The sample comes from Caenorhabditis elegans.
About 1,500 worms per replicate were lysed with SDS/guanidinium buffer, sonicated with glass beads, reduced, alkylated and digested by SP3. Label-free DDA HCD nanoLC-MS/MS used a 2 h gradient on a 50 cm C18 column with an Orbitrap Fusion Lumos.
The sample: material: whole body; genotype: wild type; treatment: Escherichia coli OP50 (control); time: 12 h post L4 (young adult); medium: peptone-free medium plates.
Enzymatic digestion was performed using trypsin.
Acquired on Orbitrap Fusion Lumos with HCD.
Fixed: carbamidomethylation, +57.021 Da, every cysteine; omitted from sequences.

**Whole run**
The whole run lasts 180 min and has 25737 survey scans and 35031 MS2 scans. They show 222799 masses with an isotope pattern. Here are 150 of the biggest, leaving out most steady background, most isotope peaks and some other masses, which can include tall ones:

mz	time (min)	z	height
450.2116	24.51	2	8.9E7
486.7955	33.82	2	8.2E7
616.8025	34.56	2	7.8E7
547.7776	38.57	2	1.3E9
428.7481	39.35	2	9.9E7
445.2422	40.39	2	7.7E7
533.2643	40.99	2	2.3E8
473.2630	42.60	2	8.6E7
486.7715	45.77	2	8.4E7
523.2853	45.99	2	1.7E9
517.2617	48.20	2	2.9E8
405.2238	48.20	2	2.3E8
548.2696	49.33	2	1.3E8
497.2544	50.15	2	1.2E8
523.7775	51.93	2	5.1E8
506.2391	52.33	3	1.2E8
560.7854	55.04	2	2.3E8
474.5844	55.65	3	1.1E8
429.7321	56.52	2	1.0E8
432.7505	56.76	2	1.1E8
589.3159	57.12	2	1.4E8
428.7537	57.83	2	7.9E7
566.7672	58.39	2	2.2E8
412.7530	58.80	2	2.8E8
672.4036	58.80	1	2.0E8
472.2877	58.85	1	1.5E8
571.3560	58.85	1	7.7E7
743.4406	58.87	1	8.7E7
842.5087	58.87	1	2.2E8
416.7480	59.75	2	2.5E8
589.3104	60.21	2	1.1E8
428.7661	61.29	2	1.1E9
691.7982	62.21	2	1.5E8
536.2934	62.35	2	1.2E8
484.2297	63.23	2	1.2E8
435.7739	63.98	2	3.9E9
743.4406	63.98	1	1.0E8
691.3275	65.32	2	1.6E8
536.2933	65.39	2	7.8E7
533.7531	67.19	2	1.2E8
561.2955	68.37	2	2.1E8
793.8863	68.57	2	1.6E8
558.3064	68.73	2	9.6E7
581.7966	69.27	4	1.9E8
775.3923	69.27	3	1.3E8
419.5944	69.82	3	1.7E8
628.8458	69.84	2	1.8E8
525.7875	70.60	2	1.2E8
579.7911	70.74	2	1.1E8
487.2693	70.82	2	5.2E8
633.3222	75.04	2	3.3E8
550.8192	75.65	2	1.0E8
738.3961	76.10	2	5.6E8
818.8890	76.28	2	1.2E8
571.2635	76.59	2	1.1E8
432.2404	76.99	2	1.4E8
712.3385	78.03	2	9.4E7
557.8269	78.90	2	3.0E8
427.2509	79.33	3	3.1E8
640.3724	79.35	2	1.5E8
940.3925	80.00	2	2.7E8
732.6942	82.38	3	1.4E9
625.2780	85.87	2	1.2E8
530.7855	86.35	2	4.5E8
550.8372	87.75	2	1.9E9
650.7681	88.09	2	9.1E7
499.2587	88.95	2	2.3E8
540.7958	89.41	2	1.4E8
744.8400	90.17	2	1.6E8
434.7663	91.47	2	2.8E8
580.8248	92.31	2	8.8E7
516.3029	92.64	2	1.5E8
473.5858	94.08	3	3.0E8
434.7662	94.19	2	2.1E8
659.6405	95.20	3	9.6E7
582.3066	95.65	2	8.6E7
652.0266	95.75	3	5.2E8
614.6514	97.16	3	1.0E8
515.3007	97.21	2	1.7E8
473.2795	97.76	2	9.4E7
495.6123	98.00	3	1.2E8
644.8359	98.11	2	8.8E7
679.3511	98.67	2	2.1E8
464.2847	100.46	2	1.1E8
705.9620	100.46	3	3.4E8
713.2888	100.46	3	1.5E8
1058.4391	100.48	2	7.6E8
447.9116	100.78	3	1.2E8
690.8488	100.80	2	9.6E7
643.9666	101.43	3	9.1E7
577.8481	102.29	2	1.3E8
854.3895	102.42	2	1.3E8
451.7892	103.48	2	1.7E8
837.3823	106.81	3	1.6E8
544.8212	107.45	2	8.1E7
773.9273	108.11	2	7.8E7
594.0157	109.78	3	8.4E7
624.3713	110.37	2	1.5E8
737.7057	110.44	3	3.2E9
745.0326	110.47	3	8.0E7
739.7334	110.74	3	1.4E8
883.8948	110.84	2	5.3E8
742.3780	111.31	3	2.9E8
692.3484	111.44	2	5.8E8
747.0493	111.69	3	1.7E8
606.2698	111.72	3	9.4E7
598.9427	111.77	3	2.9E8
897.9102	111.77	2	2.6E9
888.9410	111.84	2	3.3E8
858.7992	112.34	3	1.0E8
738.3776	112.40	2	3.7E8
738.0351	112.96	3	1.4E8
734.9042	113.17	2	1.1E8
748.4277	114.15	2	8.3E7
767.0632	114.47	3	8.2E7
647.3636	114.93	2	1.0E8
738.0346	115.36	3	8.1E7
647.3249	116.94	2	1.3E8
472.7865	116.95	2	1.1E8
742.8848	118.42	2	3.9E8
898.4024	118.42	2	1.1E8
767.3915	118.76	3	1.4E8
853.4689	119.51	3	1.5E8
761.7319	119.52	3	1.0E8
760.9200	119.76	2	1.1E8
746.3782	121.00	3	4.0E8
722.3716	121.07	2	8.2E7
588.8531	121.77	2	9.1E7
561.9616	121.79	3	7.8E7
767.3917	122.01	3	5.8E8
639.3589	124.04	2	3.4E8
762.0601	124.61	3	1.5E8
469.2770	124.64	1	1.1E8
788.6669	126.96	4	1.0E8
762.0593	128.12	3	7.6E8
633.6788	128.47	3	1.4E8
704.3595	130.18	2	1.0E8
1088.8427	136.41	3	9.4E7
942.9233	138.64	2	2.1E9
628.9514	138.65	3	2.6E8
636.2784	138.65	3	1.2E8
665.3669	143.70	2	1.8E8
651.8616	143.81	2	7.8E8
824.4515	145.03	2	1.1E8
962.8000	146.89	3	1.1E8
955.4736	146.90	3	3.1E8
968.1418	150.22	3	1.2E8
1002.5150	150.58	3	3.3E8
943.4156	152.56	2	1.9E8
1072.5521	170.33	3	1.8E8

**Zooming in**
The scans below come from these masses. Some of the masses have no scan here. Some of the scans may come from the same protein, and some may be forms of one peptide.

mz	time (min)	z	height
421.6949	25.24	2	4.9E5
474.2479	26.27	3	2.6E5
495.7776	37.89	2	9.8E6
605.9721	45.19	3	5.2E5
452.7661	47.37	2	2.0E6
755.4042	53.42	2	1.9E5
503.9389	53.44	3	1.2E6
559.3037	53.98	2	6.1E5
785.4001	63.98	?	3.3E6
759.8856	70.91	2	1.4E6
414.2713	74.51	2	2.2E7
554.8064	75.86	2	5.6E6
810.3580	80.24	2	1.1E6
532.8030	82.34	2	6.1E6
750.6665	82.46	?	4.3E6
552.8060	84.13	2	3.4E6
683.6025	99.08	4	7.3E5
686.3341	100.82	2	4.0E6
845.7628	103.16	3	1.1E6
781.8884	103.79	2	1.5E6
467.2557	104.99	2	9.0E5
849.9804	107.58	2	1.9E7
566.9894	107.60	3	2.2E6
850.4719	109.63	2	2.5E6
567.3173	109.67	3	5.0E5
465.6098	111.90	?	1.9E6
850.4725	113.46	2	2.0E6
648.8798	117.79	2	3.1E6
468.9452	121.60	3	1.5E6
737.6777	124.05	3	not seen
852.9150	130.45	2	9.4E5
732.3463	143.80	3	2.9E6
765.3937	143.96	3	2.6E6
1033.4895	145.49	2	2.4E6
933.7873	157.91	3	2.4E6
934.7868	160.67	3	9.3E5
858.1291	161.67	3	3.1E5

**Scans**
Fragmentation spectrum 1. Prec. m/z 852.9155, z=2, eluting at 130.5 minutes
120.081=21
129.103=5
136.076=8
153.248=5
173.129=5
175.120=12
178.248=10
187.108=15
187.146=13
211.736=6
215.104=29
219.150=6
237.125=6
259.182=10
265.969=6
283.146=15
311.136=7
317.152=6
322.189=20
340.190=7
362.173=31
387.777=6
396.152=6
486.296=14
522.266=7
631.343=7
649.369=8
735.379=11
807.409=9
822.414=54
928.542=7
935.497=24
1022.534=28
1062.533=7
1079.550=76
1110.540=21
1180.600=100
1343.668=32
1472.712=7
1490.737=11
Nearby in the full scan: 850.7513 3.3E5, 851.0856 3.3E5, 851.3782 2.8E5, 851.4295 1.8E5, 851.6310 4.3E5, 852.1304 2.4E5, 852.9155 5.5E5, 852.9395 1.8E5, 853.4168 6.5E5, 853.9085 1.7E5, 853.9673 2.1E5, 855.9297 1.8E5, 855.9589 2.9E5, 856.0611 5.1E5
Marked peaks: 175.120 = y1; 322.189 = y2; 522.266 = y4; 735.379 = y6; 822.414 = y7; 935.497 = y8; 1022.534 = y9; 1079.550 = y10; 1180.600 = y11; 1343.668 = y12; 1490.737 = y13; 215.104 = b2; 362.173 = b3; 1062.533 = y10-NH3; 1472.712 = y13-H2O; 187.108 = a2; 120.081 = imm F; 136.076 = imm Y
Leading candidate: DVFYTGSISNVAEFR 0.99

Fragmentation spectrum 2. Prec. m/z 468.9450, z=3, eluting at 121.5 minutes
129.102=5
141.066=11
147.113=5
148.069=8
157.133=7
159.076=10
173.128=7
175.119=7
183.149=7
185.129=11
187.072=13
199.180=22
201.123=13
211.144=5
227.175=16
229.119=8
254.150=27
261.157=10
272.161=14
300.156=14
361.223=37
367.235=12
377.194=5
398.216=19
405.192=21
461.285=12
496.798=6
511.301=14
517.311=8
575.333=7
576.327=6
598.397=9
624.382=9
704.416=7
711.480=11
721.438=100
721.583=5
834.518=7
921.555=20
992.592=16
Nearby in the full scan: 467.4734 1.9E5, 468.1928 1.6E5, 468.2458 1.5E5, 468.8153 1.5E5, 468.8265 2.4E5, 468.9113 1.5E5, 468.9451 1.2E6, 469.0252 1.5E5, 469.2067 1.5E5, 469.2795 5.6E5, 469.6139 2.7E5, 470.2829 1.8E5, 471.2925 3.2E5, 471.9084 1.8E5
Marked peaks: 147.113 = y1; 261.157 = y2; 398.216 = y3; 511.301 = y4; 624.382 = y5; 721.438 = y6; 361.223 = y6^2; 834.518 = y7; 921.555 = y8; 461.285 = y8^2; 992.592 = y9; 496.798 = y9^2; 187.072 = b2; 300.156 = b3; 129.102 = y1-H2O; 704.416 = y6-NH3; 159.076 = a2; 272.161 = a3; 157.133 = LA-CO internal; 173.128 = SL-CO internal; 183.149 = LP-CO internal; 185.129 = LA internal; 199.180 = IL-CO internal; 201.123 = SL internal; 211.144 = LP internal; 227.175 = IL internal; 229.119 = DI internal; 575.333 = PLLHN internal
Leading candidate: ADILASLPLLHNK 0.99

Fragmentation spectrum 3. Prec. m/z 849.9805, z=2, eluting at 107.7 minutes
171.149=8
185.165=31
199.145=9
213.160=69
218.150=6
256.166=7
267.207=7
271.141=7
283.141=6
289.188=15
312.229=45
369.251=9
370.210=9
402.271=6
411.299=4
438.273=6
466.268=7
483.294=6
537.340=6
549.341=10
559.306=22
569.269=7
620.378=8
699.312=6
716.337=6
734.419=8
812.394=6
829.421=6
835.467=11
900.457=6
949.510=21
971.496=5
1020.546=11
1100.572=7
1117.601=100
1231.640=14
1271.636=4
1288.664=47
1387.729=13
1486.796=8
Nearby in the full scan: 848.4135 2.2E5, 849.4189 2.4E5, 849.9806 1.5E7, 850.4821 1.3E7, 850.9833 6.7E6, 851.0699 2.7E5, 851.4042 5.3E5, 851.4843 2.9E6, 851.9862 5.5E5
Marked peaks: 218.150 = y2; 289.188 = y3; 402.271 = y4; 549.341 = y5; 620.378 = y6; 734.419 = y7; 835.467 = y8; 949.510 = y9; 1020.546 = y10; 1117.601 = y11; 559.306 = y11^2; 1231.640 = y12; 1288.664 = y13; 1387.729 = y14; 1486.796 = y15; 213.160 = b2; 312.229 = b3; 411.299 = b4; 1100.572 = y11-NH3; 1271.636 = y13-NH3; 185.165 = a2; 171.149 = VV-CO internal; 199.145 = VV internal; 256.166 = VVG internal; 271.141 = VGN internal; 283.141 = NPA internal; 369.251 = IVVG internal; 370.210 = VVGN internal; 569.269 = PANTNA internal
Leading candidate: VIVVGNPANTNAFIAAK 0.99

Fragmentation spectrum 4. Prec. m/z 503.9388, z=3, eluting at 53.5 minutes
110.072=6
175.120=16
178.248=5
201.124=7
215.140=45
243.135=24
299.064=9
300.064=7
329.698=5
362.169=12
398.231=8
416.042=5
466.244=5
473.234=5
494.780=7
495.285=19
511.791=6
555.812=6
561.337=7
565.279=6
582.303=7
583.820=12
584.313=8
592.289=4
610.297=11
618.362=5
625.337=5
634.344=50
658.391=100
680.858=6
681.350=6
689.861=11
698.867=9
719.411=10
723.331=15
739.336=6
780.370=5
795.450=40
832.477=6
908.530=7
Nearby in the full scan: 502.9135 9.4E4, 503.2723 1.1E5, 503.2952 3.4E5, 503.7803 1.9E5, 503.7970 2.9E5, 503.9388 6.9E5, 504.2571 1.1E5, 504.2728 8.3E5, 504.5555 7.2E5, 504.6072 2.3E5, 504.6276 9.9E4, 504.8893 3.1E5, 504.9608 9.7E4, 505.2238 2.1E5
Marked peaks: 175.120 = y1; 561.337 = y5; 658.391 = y6; 329.698 = y6^2; 795.450 = y7; 398.231 = y7^2; 908.530 = y8; 511.791 = y9^2; 583.820 = y11^2; 634.344 = y12^2; 698.867 = y13^2; 466.244 = y13^3; 243.135 = b2; 625.337 = y12-H2O^2; 689.861 = y13-H2O^2; 215.140 = a2; 110.072 = imm H
Leading candidate: LETGSNIHPTATIR 0.99

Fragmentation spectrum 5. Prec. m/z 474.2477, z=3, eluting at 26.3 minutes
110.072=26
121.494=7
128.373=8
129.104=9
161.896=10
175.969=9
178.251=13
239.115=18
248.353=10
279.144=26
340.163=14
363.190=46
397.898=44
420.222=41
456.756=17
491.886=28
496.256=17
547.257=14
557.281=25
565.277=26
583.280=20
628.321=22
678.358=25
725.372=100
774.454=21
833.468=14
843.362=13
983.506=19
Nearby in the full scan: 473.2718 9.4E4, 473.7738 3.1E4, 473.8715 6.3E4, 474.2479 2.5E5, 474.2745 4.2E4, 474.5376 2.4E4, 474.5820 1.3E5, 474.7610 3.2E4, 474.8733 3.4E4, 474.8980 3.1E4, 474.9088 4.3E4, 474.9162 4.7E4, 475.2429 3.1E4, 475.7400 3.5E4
Marked peaks: 420.222 = y4; 557.281 = y5; 279.144 = y5^2; 628.321 = y6; 725.372 = y7; 363.190 = y7^2; 239.115 = b2; 340.163 = b3; 496.256 = b5; 583.280 = b6; 565.277 = b6-H2O; 678.358 = b7-H2O; 983.506 = b10-H2O; 110.072 = imm H
Leading candidate: HTTVGSIPAHSTGR 0.99

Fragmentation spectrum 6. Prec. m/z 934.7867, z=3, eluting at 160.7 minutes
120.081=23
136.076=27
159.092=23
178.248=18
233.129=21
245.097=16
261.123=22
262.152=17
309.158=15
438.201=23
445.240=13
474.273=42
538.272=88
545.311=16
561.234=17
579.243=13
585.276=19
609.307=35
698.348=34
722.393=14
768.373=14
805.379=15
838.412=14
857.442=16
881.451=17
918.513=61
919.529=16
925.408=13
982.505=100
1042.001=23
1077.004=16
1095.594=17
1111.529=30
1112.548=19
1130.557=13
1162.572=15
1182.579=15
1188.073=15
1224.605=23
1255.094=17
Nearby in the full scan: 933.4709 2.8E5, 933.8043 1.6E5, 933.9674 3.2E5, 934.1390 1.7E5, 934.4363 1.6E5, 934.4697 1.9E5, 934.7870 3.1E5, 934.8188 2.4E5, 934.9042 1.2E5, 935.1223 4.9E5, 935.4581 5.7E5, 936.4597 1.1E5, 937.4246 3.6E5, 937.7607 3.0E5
Marked peaks: 538.272 = y4; 609.307 = y5; 722.393 = y6; 982.505 = y8; 1095.594 = y9; 579.243 = b5; 474.273 = y4-CH4SO; 261.123 = y4-NH3^2; 545.311 = y5-CH4SO; 918.513 = y8-CH4SO; 561.234 = b5-H2O; 245.097 = PM[Oxidation] internal; 309.158 = PPN internal; 438.201 = PPNE internal; 698.348 = PPNEFL internal; 120.081 = imm F; 136.076 = imm Y; 159.092 = imm W
Leading candidate: YEQSAPPNEFLSAWSIPYIAPM[Oxidation]FK 0.90

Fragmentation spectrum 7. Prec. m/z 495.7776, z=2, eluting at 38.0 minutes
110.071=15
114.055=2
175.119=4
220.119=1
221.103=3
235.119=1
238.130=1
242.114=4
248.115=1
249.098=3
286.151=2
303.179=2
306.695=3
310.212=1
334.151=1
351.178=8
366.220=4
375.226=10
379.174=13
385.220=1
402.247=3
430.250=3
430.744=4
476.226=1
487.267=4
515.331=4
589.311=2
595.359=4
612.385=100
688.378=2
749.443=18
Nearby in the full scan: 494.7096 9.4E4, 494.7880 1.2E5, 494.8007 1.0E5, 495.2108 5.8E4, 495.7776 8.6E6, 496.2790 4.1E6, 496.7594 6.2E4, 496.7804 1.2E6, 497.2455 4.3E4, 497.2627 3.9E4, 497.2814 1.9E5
Marked peaks: 175.119 = y1; 303.179 = y2; 402.247 = y3; 515.331 = y4; 612.385 = y5; 306.695 = y5^2; 749.443 = y6; 375.226 = y6^2; 114.055 = b1; 242.114 = b2; 379.174 = b3; 476.226 = b4; 589.311 = b5; 688.378 = b6; 286.151 = y2-NH3; 385.220 = y3-NH3; 595.359 = y5-NH3; 430.744 = y7-NH3^2; 351.178 = a3; 487.267 = p-NH3^2; 235.119 = HP internal; 310.212 = PLV internal; 110.071 = imm H
Leading candidate: [Acetyl]-AQHPLVQR 0.99

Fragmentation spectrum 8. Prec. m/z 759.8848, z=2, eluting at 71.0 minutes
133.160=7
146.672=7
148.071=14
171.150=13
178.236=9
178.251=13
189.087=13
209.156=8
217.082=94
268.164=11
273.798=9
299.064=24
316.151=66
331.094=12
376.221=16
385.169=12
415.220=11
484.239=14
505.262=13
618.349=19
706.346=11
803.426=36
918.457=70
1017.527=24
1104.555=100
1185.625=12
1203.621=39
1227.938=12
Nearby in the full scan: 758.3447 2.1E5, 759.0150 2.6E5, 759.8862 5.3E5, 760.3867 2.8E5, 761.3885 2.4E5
Marked peaks: 376.221 = y3; 505.262 = y4; 618.349 = y5; 803.426 = y7; 918.457 = y8; 1017.527 = y9; 1104.555 = y10; 1203.621 = y11; 217.082 = b2; 316.151 = b3; 415.220 = b4; 1185.625 = y11-H2O; 484.239 = b5-H2O; 189.087 = a2
Leading candidate: SEVVSVDGQLETQK 0.99

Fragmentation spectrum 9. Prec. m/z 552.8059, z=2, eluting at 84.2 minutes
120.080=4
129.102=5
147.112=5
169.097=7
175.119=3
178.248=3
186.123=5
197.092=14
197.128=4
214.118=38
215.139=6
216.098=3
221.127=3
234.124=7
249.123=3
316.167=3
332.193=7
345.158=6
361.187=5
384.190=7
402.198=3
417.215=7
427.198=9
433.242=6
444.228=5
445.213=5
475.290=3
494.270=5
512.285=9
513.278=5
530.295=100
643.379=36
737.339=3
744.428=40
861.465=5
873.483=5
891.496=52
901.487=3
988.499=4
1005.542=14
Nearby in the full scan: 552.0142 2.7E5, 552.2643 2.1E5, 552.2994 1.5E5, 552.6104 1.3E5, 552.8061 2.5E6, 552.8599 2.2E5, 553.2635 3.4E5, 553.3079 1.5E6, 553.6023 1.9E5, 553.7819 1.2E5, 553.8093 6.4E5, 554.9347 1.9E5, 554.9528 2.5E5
Marked peaks: 147.112 = y1; 332.193 = y3; 433.242 = y4; 530.295 = y5; 643.379 = y6; 744.428 = y7; 891.496 = y8; 1005.542 = y9; 214.118 = b2; 361.187 = b3; 129.102 = y1-H2O; 512.285 = y5-H2O; 873.483 = y8-H2O; 494.270 = y9-H2O^2; 197.092 = b2-NH3; 444.228 = b4-H2O; 445.213 = b4-NH3; 186.123 = a2; 197.128 = TL-H2O internal; 215.139 = TL internal; 221.127 = FT-CO internal; 249.123 = FT internal; 384.190 = PTGQ internal; 120.080 = imm F
Leading candidate: VNFTLPTGQK 0.99

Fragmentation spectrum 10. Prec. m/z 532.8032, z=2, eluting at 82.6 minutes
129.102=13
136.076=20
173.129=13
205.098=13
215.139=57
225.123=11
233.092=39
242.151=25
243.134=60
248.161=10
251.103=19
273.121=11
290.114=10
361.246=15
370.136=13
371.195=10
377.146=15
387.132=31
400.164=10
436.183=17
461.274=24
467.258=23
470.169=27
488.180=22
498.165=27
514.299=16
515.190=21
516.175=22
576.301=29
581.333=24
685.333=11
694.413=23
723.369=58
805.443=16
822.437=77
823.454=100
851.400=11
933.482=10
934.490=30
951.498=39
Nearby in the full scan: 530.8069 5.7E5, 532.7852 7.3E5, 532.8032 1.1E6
Marked peaks: 361.246 = y3; 581.333 = y5; 694.413 = y6; 823.454 = y7; 951.498 = y8; 242.151 = b2; 371.195 = b3; 129.102 = y1-H2O; 805.443 = y7-H2O; 934.490 = y8-NH3; 225.123 = b2-NH3; 467.258 = b4-NH3; 136.076 = imm Y
Leading candidate: IQELGYTLK 0.99

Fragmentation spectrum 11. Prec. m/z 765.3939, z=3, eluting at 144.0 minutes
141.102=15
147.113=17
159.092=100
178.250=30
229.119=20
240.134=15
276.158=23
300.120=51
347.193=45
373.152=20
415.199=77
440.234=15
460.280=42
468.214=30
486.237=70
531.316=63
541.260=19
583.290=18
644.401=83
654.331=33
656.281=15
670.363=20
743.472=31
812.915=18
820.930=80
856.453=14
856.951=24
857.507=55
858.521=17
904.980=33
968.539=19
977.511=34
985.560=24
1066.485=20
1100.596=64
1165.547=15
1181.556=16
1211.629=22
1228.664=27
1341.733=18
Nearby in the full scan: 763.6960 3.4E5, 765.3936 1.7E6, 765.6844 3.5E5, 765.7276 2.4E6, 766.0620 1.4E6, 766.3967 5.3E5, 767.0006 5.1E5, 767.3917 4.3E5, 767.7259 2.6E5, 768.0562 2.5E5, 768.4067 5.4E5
Marked peaks: 147.113 = y1; 276.158 = y2; 347.193 = y3; 460.280 = y4; 531.316 = y5; 644.401 = y6; 743.472 = y7; 857.507 = y8; 985.560 = y9; 1100.596 = y10; 1228.664 = y11; 1341.733 = y12; 820.930 = y15^2; 856.453 = y16^2; 904.980 = y17^2; 229.119 = b2; 415.199 = b3; 486.237 = b4; 583.290 = b5; 654.331 = b6; 968.539 = y9-NH3; 1211.629 = y11-NH3; 240.134 = APA internal; 300.120 = PSD internal; 373.152 = DWA internal; 468.214 = PAPSD internal; 541.260 = PSDLQ internal; 159.092 = imm W; 856.951 = y16^2 isotope
Leading candidate: LDWAPAPSDLQDQNVLALAEK 0.99

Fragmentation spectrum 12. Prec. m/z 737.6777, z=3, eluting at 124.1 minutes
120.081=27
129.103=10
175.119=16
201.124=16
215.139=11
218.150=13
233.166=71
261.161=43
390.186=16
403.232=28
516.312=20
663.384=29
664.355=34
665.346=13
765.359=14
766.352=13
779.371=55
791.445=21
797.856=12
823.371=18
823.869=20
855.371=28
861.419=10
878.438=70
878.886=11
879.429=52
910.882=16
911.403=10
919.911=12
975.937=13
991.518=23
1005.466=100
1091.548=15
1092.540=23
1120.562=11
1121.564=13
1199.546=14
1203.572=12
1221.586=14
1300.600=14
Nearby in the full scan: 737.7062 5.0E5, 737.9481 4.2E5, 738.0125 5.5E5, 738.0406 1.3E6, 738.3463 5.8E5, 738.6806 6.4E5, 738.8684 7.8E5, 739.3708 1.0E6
Marked peaks: 175.119 = y1; 779.371 = y7; 390.186 = y7^2; 1005.466 = y9; 1199.546 = y11; 1300.600 = y12; 797.856 = y14^2; 855.371 = y15^2; 975.937 = y17^2; 261.161 = b2; 823.371 = y15-CH4SO^2; 910.882 = y16-NH3^2; 233.166 = a2; 120.081 = imm F; 823.869 = y15-CH4SO^2 isotope
Leading candidate: LFLQDFM[Oxidation]TGHPEDAFAAER 0.99
Probably mixed in: LGEHNIDVLEGNEQFINAAK/3 at m/z 737.71, with 218.150 = y2; 403.232 = y4; 663.384 = y6; 791.445 = y7; 878.438 = b8; 991.518 = b9; 1091.548 = y10; 1120.562 = b10

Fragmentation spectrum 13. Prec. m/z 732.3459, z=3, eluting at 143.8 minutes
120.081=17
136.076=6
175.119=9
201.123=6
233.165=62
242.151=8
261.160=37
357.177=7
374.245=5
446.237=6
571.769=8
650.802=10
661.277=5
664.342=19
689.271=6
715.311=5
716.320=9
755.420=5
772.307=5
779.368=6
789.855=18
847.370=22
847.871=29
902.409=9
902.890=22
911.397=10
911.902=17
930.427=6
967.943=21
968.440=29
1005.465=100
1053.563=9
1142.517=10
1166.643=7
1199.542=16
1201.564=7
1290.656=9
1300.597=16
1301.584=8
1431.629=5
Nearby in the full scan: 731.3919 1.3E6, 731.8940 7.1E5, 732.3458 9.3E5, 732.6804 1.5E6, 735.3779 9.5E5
Against scan 12, the neutral mass is about 16.00 Da lighter. The peaks in common include that scan's b2, y1, y7, y9, y11 and y12. Shifted by that mass, divided by the ion's charge: scan 12's y14^2 to 789.855, y15^2 to 847.370, y17^2 to 967.943.
Marked peaks: 175.119 = y1; 446.237 = y4; 664.342 = y6; 779.368 = y7; 1005.465 = y9; 1142.517 = y10; 571.769 = y10^2; 1199.542 = y11; 1300.597 = y12; 650.802 = y12^2; 1431.629 = y13; 716.320 = y13^2; 789.855 = y14^2; 847.370 = y15^2; 911.397 = y16^2; 967.943 = y17^2; 261.160 = b2; 374.245 = b3; 902.890 = y16-NH3^2; 902.409 = b16-NH3^2; 233.165 = a2; 242.151 = LQ internal; 357.177 = LQD internal; 120.081 = imm F; 847.871 = y15^2 isotope; 911.902 = y16^2 isotope; 968.440 = y17^2 isotope
Leading candidate: LFLQDFMTGHPEDAFAAER 0.99

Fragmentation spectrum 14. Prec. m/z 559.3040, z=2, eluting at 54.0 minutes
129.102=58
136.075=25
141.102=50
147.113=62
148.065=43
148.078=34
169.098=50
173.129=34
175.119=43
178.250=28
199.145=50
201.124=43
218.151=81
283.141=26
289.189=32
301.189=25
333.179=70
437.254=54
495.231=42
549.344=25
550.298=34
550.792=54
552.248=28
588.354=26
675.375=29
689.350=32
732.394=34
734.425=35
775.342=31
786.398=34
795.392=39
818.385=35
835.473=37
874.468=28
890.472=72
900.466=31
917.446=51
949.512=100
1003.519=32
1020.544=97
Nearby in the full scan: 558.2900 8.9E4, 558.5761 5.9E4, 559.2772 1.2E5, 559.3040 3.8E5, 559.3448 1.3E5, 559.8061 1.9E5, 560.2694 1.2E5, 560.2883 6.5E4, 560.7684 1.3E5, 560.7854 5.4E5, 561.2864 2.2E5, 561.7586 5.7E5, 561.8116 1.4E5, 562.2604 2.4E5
Against scan 3, this peptide measures about 581.35 Da lighter. The peaks in common include scan 3's y2, y3, y5, y7, y8, y9 and y10.
Marked peaks: 147.113 = y1; 218.151 = y2; 289.189 = y3; 549.344 = y5; 734.425 = y7; 835.473 = y8; 949.512 = y9; 1020.544 = y10; 169.098 = b2; 283.141 = b3; 900.466 = b9; 129.102 = y1-H2O; 201.124 = y2-NH3; 1003.519 = y10-NH3; 552.248 = b6-NH3; 141.102 = a2; 550.298 = p-H2O^2; 550.792 = p-NH3^2
Leading candidate: PANTNAFIAAK 0.99

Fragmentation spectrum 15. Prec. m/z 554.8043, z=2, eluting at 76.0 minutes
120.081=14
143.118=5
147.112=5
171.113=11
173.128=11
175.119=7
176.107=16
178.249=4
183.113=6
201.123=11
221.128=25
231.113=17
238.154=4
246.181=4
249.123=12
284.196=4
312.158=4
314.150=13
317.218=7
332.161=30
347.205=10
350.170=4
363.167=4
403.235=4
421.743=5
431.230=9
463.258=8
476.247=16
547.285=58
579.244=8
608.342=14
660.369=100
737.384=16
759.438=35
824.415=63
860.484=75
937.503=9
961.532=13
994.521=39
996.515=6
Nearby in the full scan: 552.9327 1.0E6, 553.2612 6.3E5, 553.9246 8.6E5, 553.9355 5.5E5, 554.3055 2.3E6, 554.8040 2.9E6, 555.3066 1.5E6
Marked peaks: 175.119 = y1; 347.205 = y3; 476.247 = y4; 547.285 = y5; 660.369 = y6; 759.438 = y7; 860.484 = y8; 961.532 = y9; 249.123 = b2; 350.170 = b3; 421.743 = y8-H2O^2; 231.113 = b2-H2O; 332.161 = b3-H2O; 431.230 = b4-H2O; 221.128 = a2; 173.128 = TV-CO internal; 183.113 = TV-H2O internal; 201.123 = TV internal; 120.081 = imm F
Leading candidate: FTTVLAETAR 0.99
Probably mixed in: LGLSEYQAVK/2 at m/z 554.31, with 147.112 = y1; 171.113 = b2; 246.181 = y2; 284.196 = b3; 317.218 = y3; 608.342 = y5; 737.384 = y6; 824.415 = y7; 937.503 = y8; 994.521 = y9

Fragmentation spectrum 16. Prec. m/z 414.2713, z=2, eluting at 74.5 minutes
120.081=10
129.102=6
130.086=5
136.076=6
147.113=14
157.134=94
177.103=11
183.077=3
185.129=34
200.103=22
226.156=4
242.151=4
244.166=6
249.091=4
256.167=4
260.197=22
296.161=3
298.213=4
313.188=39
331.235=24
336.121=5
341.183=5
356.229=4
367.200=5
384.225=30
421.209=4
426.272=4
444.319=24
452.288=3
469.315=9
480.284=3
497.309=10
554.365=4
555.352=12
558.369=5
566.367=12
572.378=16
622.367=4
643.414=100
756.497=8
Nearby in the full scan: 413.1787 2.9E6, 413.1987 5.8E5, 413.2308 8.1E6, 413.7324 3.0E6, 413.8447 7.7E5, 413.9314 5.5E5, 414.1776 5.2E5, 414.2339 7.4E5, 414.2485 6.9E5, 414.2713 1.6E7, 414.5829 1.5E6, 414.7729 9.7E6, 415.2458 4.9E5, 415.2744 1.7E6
Marked peaks: 147.113 = y1; 260.197 = y2; 331.235 = y3; 444.319 = y4; 572.378 = y5; 643.414 = y6; 756.497 = y7; 185.129 = b2; 256.167 = b3; 384.225 = b4; 497.309 = b5; 129.102 = y1-H2O; 130.086 = y1-NH3; 555.352 = y5-NH3; 367.200 = b4-NH3; 480.284 = b5-NH3; 157.134 = a2; 356.229 = a4; 469.315 = a5; 200.103 = AQ internal; 242.151 = QL internal; 298.213 = LAL internal; 313.188 = LAQ internal; 426.272 = LAQL internal
Leading candidate: ALAQLALK 0.99

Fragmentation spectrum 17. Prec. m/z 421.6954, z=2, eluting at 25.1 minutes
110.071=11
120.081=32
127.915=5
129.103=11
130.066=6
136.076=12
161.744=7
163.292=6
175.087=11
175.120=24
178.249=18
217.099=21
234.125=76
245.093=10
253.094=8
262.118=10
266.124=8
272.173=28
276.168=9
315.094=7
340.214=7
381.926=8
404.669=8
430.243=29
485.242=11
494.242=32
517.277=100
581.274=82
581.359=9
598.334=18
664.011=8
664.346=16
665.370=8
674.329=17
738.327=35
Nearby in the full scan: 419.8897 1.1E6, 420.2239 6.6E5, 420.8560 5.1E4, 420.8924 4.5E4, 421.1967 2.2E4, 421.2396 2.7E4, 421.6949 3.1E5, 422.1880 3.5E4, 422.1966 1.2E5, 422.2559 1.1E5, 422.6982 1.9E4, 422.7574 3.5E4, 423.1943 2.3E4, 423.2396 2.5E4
Marked peaks: 175.120 = y1; 276.168 = y2; 494.242 = y4; 581.274 = y5; 262.118 = b2; 430.243 = y4-CH4SO; 517.277 = y5-CH4SO; 664.346 = y6-CH4SO; 245.093 = b2-NH3; 234.125 = a2; 120.081 = imm F
Leading candidate: NFSAM[Oxidation]TR 0.98

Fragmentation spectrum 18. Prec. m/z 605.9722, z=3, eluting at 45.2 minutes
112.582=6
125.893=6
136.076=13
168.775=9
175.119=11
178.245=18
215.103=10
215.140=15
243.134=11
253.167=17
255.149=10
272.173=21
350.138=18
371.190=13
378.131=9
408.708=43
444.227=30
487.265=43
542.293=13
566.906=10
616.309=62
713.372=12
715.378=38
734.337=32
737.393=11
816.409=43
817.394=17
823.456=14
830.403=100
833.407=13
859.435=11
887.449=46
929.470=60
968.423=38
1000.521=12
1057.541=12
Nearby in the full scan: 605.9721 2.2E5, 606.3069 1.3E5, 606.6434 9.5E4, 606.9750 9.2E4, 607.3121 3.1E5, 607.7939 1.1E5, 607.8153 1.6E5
Marked peaks: 175.119 = y1; 272.173 = y2; 487.265 = y4; 616.309 = y5; 715.378 = y6; 830.403 = y7; 929.470 = y8; 1000.521 = y9; 1057.541 = y10; 816.409 = b8; 408.708 = b8^2; 887.449 = b9; 444.227 = b9^2; 255.149 = y2-NH3; 253.167 = b2-NH3; 371.190 = b7-H2O^2; 215.103 = VD internal
Leading candidate: IRPASSM[Oxidation]GAVDVESQPR 0.99

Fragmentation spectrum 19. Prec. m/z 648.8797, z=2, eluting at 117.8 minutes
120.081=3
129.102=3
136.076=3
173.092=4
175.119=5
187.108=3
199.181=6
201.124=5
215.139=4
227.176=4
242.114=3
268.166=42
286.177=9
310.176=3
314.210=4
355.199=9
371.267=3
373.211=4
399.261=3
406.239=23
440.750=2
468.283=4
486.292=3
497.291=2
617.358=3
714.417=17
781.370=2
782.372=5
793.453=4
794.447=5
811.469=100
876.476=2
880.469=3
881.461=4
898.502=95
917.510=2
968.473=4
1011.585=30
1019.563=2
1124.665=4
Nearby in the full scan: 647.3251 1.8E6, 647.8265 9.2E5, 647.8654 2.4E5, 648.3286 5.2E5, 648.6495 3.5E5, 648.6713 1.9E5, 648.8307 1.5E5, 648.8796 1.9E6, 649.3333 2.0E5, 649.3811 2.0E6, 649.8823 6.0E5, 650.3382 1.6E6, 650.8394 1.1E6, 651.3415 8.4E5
Marked peaks: 175.119 = y1; 617.358 = y5; 714.417 = y6; 811.469 = y7; 406.239 = y7^2; 898.502 = y8; 1011.585 = y9; 1124.665 = y10; 173.092 = b2; 286.177 = b3; 399.261 = b4; 486.292 = b5; 793.453 = y7-H2O; 794.447 = y7-NH3; 440.750 = y8-H2O^2; 497.291 = y9-H2O^2; 268.166 = b3-H2O; 468.283 = b5-H2O; 371.267 = a4; 199.181 = LL-CO internal; 201.124 = LS internal; 215.139 = TL internal; 227.176 = LL internal; 314.210 = LLS internal
Leading candidate: ATLLSPPSLLER 0.99

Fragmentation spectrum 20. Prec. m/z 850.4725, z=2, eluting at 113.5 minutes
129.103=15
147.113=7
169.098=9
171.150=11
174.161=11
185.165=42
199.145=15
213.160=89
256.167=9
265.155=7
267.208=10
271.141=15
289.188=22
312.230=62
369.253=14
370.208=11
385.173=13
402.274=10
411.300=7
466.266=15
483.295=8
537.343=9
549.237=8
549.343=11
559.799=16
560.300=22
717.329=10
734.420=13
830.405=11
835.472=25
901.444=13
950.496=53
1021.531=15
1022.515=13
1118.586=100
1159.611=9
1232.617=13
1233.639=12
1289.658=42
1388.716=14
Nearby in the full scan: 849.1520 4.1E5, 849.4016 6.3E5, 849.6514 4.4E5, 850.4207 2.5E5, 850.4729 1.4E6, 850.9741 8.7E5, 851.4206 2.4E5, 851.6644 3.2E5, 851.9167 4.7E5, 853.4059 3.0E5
Relative to scan 3, the neutral mass is about 0.98 Da heavier. Recurring here: scan 3's b2, b3, b4, y3, y4, y5, y7 and y8. Moved by the same mass, divided by the ion's charge: scan 3's y9 to 950.496, y10 to 1021.531, y11 to 1118.586, y11^2 to 559.799, y12 to 1232.617.
Marked peaks: 147.113 = y1; 289.188 = y3; 402.274 = y4; 549.343 = y5; 734.420 = y7; 835.472 = y8; 950.496 = y9; 1021.531 = y10; 1118.586 = y11; 559.799 = y11^2; 1232.617 = y12; 1289.658 = y13; 1388.716 = y14; 213.160 = b2; 312.230 = b3; 411.300 = b4; 129.103 = y1-H2O; 185.165 = a2; 169.098 = PA internal; 171.150 = VV-CO internal; 199.145 = VV internal; 256.167 = VVG internal; 271.141 = VGN internal; 369.253 = IVVG internal; 370.208 = VVGN internal; 385.173 = PAN[Deamidated]T internal; 560.300 = y11^2 isotope
Leading candidate: VIVVGNPAN[Deamidated]TNAFIAAK 0.99

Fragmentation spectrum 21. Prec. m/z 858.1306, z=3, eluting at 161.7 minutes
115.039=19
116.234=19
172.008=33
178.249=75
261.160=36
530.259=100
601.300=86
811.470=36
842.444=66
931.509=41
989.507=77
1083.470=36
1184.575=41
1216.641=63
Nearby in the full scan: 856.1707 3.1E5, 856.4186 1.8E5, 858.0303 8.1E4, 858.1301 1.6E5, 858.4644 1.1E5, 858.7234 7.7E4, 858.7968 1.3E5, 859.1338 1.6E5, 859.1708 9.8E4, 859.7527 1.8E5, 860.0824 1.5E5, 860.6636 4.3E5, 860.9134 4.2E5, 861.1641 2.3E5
Marked peaks: 530.259 = y4; 601.300 = y5; 842.444 = y7; 989.507 = y8; 1216.641 = y10; 261.160 = b2; 931.509 = b9
Leading candidate: IFIGTEVGNIAQINLFQLAPEER 0.90

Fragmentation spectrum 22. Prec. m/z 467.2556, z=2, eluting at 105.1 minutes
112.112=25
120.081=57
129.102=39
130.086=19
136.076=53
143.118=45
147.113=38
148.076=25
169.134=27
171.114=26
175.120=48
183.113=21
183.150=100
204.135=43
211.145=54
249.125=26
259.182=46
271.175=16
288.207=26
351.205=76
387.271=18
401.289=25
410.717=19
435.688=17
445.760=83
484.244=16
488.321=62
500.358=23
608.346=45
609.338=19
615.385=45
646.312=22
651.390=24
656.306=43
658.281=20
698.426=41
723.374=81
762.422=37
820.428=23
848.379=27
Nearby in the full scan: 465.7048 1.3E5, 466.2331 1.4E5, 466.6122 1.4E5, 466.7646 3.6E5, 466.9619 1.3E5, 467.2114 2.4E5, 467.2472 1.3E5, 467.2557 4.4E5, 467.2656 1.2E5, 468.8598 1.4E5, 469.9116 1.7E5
Marked peaks: -
Leading candidate: no peptide assigned

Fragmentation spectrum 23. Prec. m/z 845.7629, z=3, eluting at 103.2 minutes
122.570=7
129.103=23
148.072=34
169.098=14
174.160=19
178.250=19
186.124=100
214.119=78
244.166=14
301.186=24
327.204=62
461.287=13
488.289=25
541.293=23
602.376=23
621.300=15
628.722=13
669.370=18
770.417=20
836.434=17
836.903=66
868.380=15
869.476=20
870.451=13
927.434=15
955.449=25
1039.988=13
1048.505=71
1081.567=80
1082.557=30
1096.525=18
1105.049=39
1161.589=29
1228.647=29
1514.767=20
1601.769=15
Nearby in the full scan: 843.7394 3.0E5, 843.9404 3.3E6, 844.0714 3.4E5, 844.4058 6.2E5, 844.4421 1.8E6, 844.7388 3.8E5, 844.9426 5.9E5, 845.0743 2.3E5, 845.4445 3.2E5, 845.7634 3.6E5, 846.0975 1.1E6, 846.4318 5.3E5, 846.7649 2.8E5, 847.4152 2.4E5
Marked peaks: 669.370 = y6; 770.417 = y7; 1081.567 = y10; 1228.647 = y11; 1514.767 = y14; 1048.505 = y19^2; 1105.049 = y20^2; 1161.589 = y21^2; 214.119 = b2; 327.204 = b3; 129.103 = y1-H2O; 122.570 = y2-NH3^2; 1039.988 = y19-NH3^2; 1096.525 = y20-NH3^2; 186.124 = a2; 621.300 = PDVTHA internal
Leading candidate: NVIIWGNHSGTQFPDVTHATVNK 0.99

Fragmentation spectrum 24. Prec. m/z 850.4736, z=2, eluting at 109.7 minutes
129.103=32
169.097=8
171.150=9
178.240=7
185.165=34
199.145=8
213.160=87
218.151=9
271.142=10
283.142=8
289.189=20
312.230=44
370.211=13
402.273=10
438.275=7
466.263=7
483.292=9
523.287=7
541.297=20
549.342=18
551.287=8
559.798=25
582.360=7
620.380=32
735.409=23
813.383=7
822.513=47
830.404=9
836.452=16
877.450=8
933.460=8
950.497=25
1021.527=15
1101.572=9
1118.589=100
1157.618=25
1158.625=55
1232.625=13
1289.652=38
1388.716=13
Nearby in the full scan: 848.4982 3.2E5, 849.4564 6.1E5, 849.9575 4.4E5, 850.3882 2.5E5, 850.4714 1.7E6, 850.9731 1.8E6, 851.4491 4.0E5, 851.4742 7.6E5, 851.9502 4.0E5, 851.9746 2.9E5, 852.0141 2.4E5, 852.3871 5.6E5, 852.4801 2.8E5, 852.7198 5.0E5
The same precursor as scan 20, but 4 min earlier. A modification may sit on another residue here, which would move the fragments between the two sites. Recurring here: that scan's y5, y9, y10, y11, y11^2, y12, y13 and y14.
Marked peaks: 218.151 = y2; 289.189 = y3; 402.273 = y4; 549.342 = y5; 620.380 = y6; 735.409 = y7; 836.452 = y8; 950.497 = y9; 1021.527 = y10; 1118.589 = y11; 559.798 = y11^2; 1232.625 = y12; 1289.652 = y13; 1388.716 = y14; 213.160 = b2; 312.230 = b3; 582.360 = b6; 129.103 = y1-H2O; 1101.572 = y11-NH3; 551.287 = y11-NH3^2; 185.165 = a2; 169.097 = PA internal; 171.150 = VV-CO internal; 199.145 = VV internal; 271.142 = VGN internal; 283.142 = NPA internal; 370.211 = VVGN internal
Leading candidate: VIVVGNPANTN[Deamidated]AFIAAK 0.99

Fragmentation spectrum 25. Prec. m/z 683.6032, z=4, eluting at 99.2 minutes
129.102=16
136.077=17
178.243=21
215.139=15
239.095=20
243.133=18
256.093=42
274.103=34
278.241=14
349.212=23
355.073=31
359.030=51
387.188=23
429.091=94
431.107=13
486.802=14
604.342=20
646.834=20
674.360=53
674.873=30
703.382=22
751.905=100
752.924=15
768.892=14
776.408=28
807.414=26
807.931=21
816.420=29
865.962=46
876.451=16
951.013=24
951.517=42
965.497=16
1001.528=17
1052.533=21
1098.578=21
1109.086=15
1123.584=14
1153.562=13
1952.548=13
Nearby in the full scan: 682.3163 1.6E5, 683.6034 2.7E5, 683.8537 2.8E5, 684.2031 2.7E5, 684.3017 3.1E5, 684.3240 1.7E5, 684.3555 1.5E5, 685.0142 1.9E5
Marked peaks: 349.212 = y3; 1098.578 = y10; 646.834 = y12^2; 703.382 = y13^2; 751.905 = y14^2; 816.420 = y15^2; 865.962 = y16^2; 951.013 = y18^2; 1001.528 = y19^2; 1109.086 = y22^2; 274.103 = b3; 387.188 = b4; 129.102 = y1-H2O; 807.414 = y15-H2O^2; 256.093 = b3-H2O; 215.139 = IT internal; 243.133 = EL internal; 951.517 = y18^2 isotope
Leading candidate: GSELQGASTGLVEPLGHDGEHVVITTK 0.90

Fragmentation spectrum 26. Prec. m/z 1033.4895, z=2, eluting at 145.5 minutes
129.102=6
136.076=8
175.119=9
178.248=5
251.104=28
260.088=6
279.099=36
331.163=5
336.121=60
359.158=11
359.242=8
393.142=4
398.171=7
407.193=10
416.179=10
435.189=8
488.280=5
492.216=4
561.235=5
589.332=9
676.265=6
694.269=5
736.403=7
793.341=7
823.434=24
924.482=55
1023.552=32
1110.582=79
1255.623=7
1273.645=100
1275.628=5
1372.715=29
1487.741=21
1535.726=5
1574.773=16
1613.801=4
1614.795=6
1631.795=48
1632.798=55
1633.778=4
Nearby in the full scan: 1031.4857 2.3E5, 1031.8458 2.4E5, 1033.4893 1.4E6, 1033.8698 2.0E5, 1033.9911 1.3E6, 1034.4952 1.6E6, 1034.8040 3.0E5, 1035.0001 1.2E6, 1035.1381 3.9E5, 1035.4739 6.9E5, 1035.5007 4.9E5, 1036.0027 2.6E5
Marked peaks: -
Leading candidate: not identified

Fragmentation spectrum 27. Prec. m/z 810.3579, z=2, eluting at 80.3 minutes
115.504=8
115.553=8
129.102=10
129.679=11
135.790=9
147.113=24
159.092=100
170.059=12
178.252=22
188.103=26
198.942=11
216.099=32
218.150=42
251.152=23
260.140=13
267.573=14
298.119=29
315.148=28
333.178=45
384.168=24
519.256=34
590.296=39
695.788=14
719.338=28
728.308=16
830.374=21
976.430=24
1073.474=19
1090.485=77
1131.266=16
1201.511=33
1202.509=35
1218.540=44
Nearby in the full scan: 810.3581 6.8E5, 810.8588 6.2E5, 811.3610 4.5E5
Marked peaks: 147.113 = y1; 218.150 = y2; 333.178 = y3; 519.256 = y4; 590.296 = y5; 719.338 = y6; 976.430 = y8; 1090.485 = y9; 1218.540 = y10; 216.099 = b2; 129.102 = y1-H2O; 830.374 = y7-NH3; 1201.511 = y10-NH3; 384.168 = b3-H2O; 188.103 = a2; 315.148 = WQ internal; 159.092 = imm W; 1202.509 = y10-NH3 isotope
Leading candidate: NTWQNEQEAWDAK 0.99

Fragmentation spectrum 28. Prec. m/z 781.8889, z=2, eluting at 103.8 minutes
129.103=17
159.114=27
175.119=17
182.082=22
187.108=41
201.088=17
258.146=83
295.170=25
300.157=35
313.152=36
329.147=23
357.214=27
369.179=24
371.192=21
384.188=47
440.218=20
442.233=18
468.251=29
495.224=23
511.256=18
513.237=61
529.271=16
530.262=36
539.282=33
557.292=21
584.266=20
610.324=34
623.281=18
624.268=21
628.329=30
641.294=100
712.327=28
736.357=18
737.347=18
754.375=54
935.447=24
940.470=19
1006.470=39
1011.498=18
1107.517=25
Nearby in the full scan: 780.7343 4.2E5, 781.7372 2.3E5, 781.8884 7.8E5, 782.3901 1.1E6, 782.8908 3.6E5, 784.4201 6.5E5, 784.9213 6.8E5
Marked peaks: 182.082 = y1; 295.170 = y2; 935.447 = y8; 1006.470 = y9; 187.108 = b2; 258.146 = b3; 357.214 = b4; 557.292 = b6; 628.329 = b7; 940.470 = b10; 1011.498 = b11; 468.251 = b5-H2O; 539.282 = b6-H2O; 610.324 = b7-H2O; 159.114 = a2; 300.157 = AVE internal; 313.152 = PSQ internal; 329.147 = QAE internal; 369.179 = EAAP internal; 371.192 = EQI internal; 384.188 = APSQ internal; 442.233 = AEQI internal; 641.294 = PSQAEQ internal
Leading candidate: SVAVEAAPSQAEQIY 0.99

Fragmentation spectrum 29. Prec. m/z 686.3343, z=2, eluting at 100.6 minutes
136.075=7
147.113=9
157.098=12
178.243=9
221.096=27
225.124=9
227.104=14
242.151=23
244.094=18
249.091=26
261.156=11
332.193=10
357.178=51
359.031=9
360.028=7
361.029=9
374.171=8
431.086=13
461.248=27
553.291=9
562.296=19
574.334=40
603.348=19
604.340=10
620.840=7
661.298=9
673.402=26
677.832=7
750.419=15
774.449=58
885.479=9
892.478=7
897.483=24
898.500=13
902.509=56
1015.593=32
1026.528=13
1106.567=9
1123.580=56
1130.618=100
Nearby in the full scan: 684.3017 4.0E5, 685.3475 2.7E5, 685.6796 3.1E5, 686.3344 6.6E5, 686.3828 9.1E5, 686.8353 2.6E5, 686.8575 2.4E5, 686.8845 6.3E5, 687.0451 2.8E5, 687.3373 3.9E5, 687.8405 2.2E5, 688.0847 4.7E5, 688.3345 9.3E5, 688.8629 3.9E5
Marked peaks: 147.113 = y1; 261.156 = y2; 332.193 = y3; 603.348 = y6; 750.419 = y7; 897.483 = y8; 1026.528 = y9; 1123.580 = y10; 562.296 = y10^2; 249.091 = b2; 553.291 = y10-H2O^2; 221.096 = a2; 374.171 = PEF internal
Leading candidate: M[Oxidation]TPEFFGTIANK 0.99
Probably mixed in: IQDLQTVLGQTR/2 at m/z 686.38, with 242.151 = b2; 357.178 = b3; 461.248 = y4; 574.334 = y5; 673.402 = y6; 774.449 = y7; 902.509 = y8; 1015.593 = y9; 1130.618 = y10

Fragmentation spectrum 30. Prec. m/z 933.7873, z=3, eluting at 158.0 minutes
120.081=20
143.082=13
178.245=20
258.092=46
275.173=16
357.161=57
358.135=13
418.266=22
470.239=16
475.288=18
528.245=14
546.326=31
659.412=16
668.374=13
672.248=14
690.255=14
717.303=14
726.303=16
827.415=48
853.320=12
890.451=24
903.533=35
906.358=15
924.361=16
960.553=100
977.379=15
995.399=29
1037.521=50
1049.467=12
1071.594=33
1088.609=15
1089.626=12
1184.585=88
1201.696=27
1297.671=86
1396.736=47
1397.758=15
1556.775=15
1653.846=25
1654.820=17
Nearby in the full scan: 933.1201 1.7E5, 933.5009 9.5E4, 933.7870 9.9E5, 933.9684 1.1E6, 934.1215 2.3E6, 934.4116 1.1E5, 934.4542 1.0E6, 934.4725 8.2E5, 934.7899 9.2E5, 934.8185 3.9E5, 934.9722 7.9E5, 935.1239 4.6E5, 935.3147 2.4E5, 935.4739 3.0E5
Marked peaks: 275.173 = y2; 475.288 = y4; 546.326 = y5; 659.412 = y6; 903.533 = y8; 960.553 = y9; 1088.609 = y10; 1201.696 = y11; 690.255 = b7; 853.320 = b8; 924.361 = b9; 995.399 = b10; 1071.594 = y10-NH3; 672.248 = b7-H2O; 906.358 = b9-H2O; 977.379 = b10-H2O; 358.135 = GDNA internal; 120.081 = imm F
Leading candidate: N[Deamidated]GTETDAYAAVGDNAFLQGPFIATVQK 0.85

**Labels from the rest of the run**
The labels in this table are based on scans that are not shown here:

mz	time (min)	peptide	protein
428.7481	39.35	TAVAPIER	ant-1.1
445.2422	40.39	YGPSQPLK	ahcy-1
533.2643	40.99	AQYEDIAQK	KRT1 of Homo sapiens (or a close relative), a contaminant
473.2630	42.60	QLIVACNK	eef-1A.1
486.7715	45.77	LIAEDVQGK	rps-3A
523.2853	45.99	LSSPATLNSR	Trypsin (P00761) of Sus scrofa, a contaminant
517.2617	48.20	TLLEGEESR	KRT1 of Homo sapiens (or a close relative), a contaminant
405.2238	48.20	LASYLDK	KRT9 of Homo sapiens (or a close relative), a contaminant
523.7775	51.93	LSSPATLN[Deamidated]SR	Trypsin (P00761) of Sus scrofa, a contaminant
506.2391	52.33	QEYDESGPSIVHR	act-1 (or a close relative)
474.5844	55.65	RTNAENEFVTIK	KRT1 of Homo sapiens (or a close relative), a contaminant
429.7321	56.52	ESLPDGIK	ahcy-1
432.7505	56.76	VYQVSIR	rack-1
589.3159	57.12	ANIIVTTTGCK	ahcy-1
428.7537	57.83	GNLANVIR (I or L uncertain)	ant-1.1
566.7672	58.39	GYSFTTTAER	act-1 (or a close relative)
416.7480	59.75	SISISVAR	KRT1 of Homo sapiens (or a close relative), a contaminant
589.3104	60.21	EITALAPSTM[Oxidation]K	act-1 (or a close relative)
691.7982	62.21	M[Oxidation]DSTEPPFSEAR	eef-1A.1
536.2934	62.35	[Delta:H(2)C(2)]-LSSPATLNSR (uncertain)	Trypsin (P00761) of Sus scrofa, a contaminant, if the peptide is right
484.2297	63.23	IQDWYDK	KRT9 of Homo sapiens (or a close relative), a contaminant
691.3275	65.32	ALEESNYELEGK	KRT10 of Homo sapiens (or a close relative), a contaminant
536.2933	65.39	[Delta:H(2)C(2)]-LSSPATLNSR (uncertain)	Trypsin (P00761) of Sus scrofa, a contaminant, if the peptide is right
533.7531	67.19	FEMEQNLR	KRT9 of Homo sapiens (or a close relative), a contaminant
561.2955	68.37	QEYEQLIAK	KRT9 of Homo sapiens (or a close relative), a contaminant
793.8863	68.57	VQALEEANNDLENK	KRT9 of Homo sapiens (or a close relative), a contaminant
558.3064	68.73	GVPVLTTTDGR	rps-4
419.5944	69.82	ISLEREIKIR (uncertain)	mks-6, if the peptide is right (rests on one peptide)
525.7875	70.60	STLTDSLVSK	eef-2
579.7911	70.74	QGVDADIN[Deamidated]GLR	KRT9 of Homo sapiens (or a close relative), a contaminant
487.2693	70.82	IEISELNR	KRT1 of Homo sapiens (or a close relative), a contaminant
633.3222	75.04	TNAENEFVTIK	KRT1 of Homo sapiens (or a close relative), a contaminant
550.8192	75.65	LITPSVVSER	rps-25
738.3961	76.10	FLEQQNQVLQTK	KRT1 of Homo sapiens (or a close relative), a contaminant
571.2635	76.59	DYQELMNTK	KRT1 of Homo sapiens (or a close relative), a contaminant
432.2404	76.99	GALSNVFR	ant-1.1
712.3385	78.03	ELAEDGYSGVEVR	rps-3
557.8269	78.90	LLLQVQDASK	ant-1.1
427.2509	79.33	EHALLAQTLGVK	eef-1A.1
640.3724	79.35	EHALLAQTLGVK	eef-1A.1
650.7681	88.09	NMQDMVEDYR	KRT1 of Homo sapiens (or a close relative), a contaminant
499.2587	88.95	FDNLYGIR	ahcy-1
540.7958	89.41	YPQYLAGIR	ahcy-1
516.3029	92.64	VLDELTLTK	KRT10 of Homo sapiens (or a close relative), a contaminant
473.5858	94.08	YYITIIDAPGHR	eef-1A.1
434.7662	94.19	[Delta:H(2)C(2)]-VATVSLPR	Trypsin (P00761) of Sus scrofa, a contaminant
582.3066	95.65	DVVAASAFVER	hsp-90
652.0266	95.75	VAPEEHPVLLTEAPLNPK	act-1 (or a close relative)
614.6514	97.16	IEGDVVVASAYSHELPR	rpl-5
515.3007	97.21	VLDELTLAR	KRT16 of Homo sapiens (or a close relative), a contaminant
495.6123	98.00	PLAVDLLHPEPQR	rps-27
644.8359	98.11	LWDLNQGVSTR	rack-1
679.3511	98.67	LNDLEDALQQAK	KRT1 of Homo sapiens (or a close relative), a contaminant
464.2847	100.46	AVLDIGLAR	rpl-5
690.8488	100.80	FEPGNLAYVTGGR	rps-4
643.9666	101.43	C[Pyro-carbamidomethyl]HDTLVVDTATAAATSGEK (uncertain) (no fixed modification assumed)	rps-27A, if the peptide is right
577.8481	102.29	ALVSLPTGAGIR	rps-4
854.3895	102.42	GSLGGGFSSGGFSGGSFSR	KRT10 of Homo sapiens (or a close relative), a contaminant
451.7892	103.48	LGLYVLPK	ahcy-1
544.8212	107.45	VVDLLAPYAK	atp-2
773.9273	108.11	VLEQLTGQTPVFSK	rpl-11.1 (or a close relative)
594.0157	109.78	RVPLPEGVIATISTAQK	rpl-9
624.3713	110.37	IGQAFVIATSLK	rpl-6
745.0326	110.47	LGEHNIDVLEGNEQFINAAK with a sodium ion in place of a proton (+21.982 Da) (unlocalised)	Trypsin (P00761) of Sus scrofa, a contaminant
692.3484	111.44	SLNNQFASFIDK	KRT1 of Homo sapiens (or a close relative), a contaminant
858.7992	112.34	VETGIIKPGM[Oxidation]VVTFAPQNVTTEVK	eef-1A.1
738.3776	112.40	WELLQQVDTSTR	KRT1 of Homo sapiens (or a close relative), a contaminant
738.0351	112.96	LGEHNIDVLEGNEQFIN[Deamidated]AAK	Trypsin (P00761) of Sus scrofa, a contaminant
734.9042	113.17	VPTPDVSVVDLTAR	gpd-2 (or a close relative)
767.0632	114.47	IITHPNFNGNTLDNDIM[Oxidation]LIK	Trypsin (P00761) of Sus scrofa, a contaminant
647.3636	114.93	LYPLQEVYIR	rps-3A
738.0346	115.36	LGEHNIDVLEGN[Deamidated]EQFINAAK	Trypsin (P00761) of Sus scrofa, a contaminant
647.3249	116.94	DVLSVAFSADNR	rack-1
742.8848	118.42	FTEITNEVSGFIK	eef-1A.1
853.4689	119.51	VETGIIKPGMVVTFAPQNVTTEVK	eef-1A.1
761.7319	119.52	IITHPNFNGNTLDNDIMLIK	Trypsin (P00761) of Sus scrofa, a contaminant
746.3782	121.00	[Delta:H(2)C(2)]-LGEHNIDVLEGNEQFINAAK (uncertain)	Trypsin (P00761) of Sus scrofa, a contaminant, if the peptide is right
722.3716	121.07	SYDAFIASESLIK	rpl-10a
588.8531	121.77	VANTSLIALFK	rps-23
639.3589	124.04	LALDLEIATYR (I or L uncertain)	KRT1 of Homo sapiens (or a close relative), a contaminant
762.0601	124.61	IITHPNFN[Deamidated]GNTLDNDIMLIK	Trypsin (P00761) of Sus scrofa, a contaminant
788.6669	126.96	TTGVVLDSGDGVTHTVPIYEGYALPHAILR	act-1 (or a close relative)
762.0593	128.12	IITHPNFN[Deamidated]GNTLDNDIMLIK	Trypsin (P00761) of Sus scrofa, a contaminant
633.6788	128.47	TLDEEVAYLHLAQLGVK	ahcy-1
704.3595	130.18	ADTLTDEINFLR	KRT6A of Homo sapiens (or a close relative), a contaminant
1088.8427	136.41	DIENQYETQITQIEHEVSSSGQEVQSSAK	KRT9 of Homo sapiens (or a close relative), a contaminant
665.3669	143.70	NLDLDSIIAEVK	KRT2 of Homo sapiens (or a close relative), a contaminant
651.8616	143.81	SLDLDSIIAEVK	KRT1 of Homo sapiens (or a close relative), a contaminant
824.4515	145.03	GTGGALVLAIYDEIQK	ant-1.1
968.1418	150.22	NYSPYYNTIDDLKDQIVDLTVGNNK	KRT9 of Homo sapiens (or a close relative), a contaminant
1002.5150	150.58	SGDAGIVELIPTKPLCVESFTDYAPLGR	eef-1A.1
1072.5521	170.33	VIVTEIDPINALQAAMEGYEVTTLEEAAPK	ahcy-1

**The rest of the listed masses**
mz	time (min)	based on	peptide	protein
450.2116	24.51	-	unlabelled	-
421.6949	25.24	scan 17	NFSAM[Oxidation]TR	mdh-1
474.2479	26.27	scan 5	HTTVGSIPAHSTGR	mct-6
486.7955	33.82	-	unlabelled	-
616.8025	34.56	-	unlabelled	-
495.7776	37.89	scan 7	[Acetyl]-AQHPLVQR	elo-1
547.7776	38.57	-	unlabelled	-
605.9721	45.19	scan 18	IRPASSM[Oxidation]GAVDVESQPR	mct-6
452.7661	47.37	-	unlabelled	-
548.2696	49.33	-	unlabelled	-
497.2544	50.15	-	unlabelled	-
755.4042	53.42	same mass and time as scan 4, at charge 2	LETGSNIHPTATIR	tag-335
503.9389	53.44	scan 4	LETGSNIHPTATIR	tag-335
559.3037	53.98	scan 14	PANTNAFIAAK	mdh-1
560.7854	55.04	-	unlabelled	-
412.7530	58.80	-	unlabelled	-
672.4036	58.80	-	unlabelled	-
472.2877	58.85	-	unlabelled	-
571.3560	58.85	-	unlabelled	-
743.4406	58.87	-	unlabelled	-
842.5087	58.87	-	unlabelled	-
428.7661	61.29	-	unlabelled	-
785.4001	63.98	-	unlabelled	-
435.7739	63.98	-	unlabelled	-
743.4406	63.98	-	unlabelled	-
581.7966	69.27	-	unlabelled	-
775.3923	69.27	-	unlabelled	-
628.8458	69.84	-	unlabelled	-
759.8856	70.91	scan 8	SEVVSVDGQLETQK	dlat-2
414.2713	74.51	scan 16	ALAQLALK	mdh-1
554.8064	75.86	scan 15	FTTVLAETAR	pmt-1
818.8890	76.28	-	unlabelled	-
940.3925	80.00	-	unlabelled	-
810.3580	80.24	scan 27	NTWQNEQEAWDAK	pmt-1
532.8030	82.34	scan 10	IQELGYTLK	pmt-1
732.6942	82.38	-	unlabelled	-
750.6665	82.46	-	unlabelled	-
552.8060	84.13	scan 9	VNFTLPTGQK	C07D8.6
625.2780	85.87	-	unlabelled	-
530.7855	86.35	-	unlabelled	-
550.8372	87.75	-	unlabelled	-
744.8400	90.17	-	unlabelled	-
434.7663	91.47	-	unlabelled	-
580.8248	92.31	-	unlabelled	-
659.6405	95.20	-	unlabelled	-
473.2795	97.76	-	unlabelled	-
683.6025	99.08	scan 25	GSELQGASTGLVEPLGHDGEHVVITTK	pro-1
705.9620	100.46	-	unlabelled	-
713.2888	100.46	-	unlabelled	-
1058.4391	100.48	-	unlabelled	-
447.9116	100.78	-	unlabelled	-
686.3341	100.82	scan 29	M[Oxidation]TPEFFGTIANK	elo-1
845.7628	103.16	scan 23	NVIIWGNHSGTQFPDVTHATVNK	mdh-1
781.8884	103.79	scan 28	SVAVEAAPSQAEQIY	col-106
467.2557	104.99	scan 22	unlabelled	-
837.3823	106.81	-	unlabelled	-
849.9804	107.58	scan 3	VIVVGNPANTNAFIAAK	mdh-1
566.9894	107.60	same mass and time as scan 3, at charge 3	VIVVGNPANTNAFIAAK	mdh-1
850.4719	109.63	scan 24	VIVVGNPANTN[Deamidated]AFIAAK	mdh-1
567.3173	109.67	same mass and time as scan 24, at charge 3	VIVVGNPANTN[Deamidated]AFIAAK	mdh-1
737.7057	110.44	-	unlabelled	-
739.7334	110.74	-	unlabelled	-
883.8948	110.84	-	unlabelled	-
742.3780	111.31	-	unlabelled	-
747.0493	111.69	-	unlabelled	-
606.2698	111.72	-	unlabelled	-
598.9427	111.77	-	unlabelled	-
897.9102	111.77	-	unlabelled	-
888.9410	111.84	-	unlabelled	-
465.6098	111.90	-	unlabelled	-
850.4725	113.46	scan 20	VIVVGNPAN[Deamidated]TNAFIAAK	mdh-1
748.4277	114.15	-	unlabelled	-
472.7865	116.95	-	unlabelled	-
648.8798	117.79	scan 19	ATLLSPPSLLER	mct-6
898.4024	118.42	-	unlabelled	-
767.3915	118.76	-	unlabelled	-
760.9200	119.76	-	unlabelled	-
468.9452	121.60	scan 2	ADILASLPLLHNK	pmt-1
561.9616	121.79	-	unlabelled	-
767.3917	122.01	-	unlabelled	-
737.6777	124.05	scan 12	LFLQDFM[Oxidation]TGHPEDAFAAER	C07D8.6
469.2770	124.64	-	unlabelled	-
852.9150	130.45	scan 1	DVFYTGSISNVAEFR	mct-6
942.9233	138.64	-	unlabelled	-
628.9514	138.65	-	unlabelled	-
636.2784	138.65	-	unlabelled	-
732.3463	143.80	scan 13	LFLQDFMTGHPEDAFAAER	C07D8.6
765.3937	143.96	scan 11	LDWAPAPSDLQDQNVLALAEK	C07D8.6
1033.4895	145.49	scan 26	unlabelled	-
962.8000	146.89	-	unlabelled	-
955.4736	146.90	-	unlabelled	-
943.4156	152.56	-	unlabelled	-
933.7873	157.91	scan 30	N[Deamidated]GTETDAYAAVGDNAFLQGPFIATVQK	mdh-1
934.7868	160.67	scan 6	YEQSAPPNEFLSAWSIPYIAPM[Oxidation]FK	dod-19
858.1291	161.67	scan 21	IFIGTEVGNIAQINLFQLAPEER	pro-1

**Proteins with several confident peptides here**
- Scans 1, 5, 18 and 19: 4 peptides of Major facilitator superfamily (MFS) profile domain-containing protein (mct-6, O17328). These scans cover residues 236-247, 262-278, 296-310 and 326-339 of its 594 residues.
- Scans 2, 10, 15 and 27: 4 peptides of Phosphoethanolamine N-methyltransferase 1 (pmt-1, Q23552). These scans cover residues 55-67, 79-88, 267-279 and 427-435 of its 475 residues.
- Scans 3, 14, 16, 17, 20, 23, 24 and 30: 6 peptides of Malate dehydrogenase, cytoplasmic (mdh-1, Q9UAV5). These scans cover residues 126-142, 152-158, 164-171 and 181-230 of its 336 residues.
- Scans 7 and 29: 2 peptides of Long chain fatty acid elongase 1 (elo-1, G5EEE5). These scans cover residues 2-9 and 95-106 of its 288 residues.
- Scans 9, 11, 12 and 13: 3 peptides of NADP-dependent oxidoreductase domain-containing protein (C07D8.6, P91020). These scans cover residues 210-240 and 298-316 of its 317 residues.
- Scans 21 and 25: 2 peptides of Pre-rRNA-processing protein pro-1 (pro-1, Q22006). These scans cover residues 48-74 and 246-268 of its 529 residues.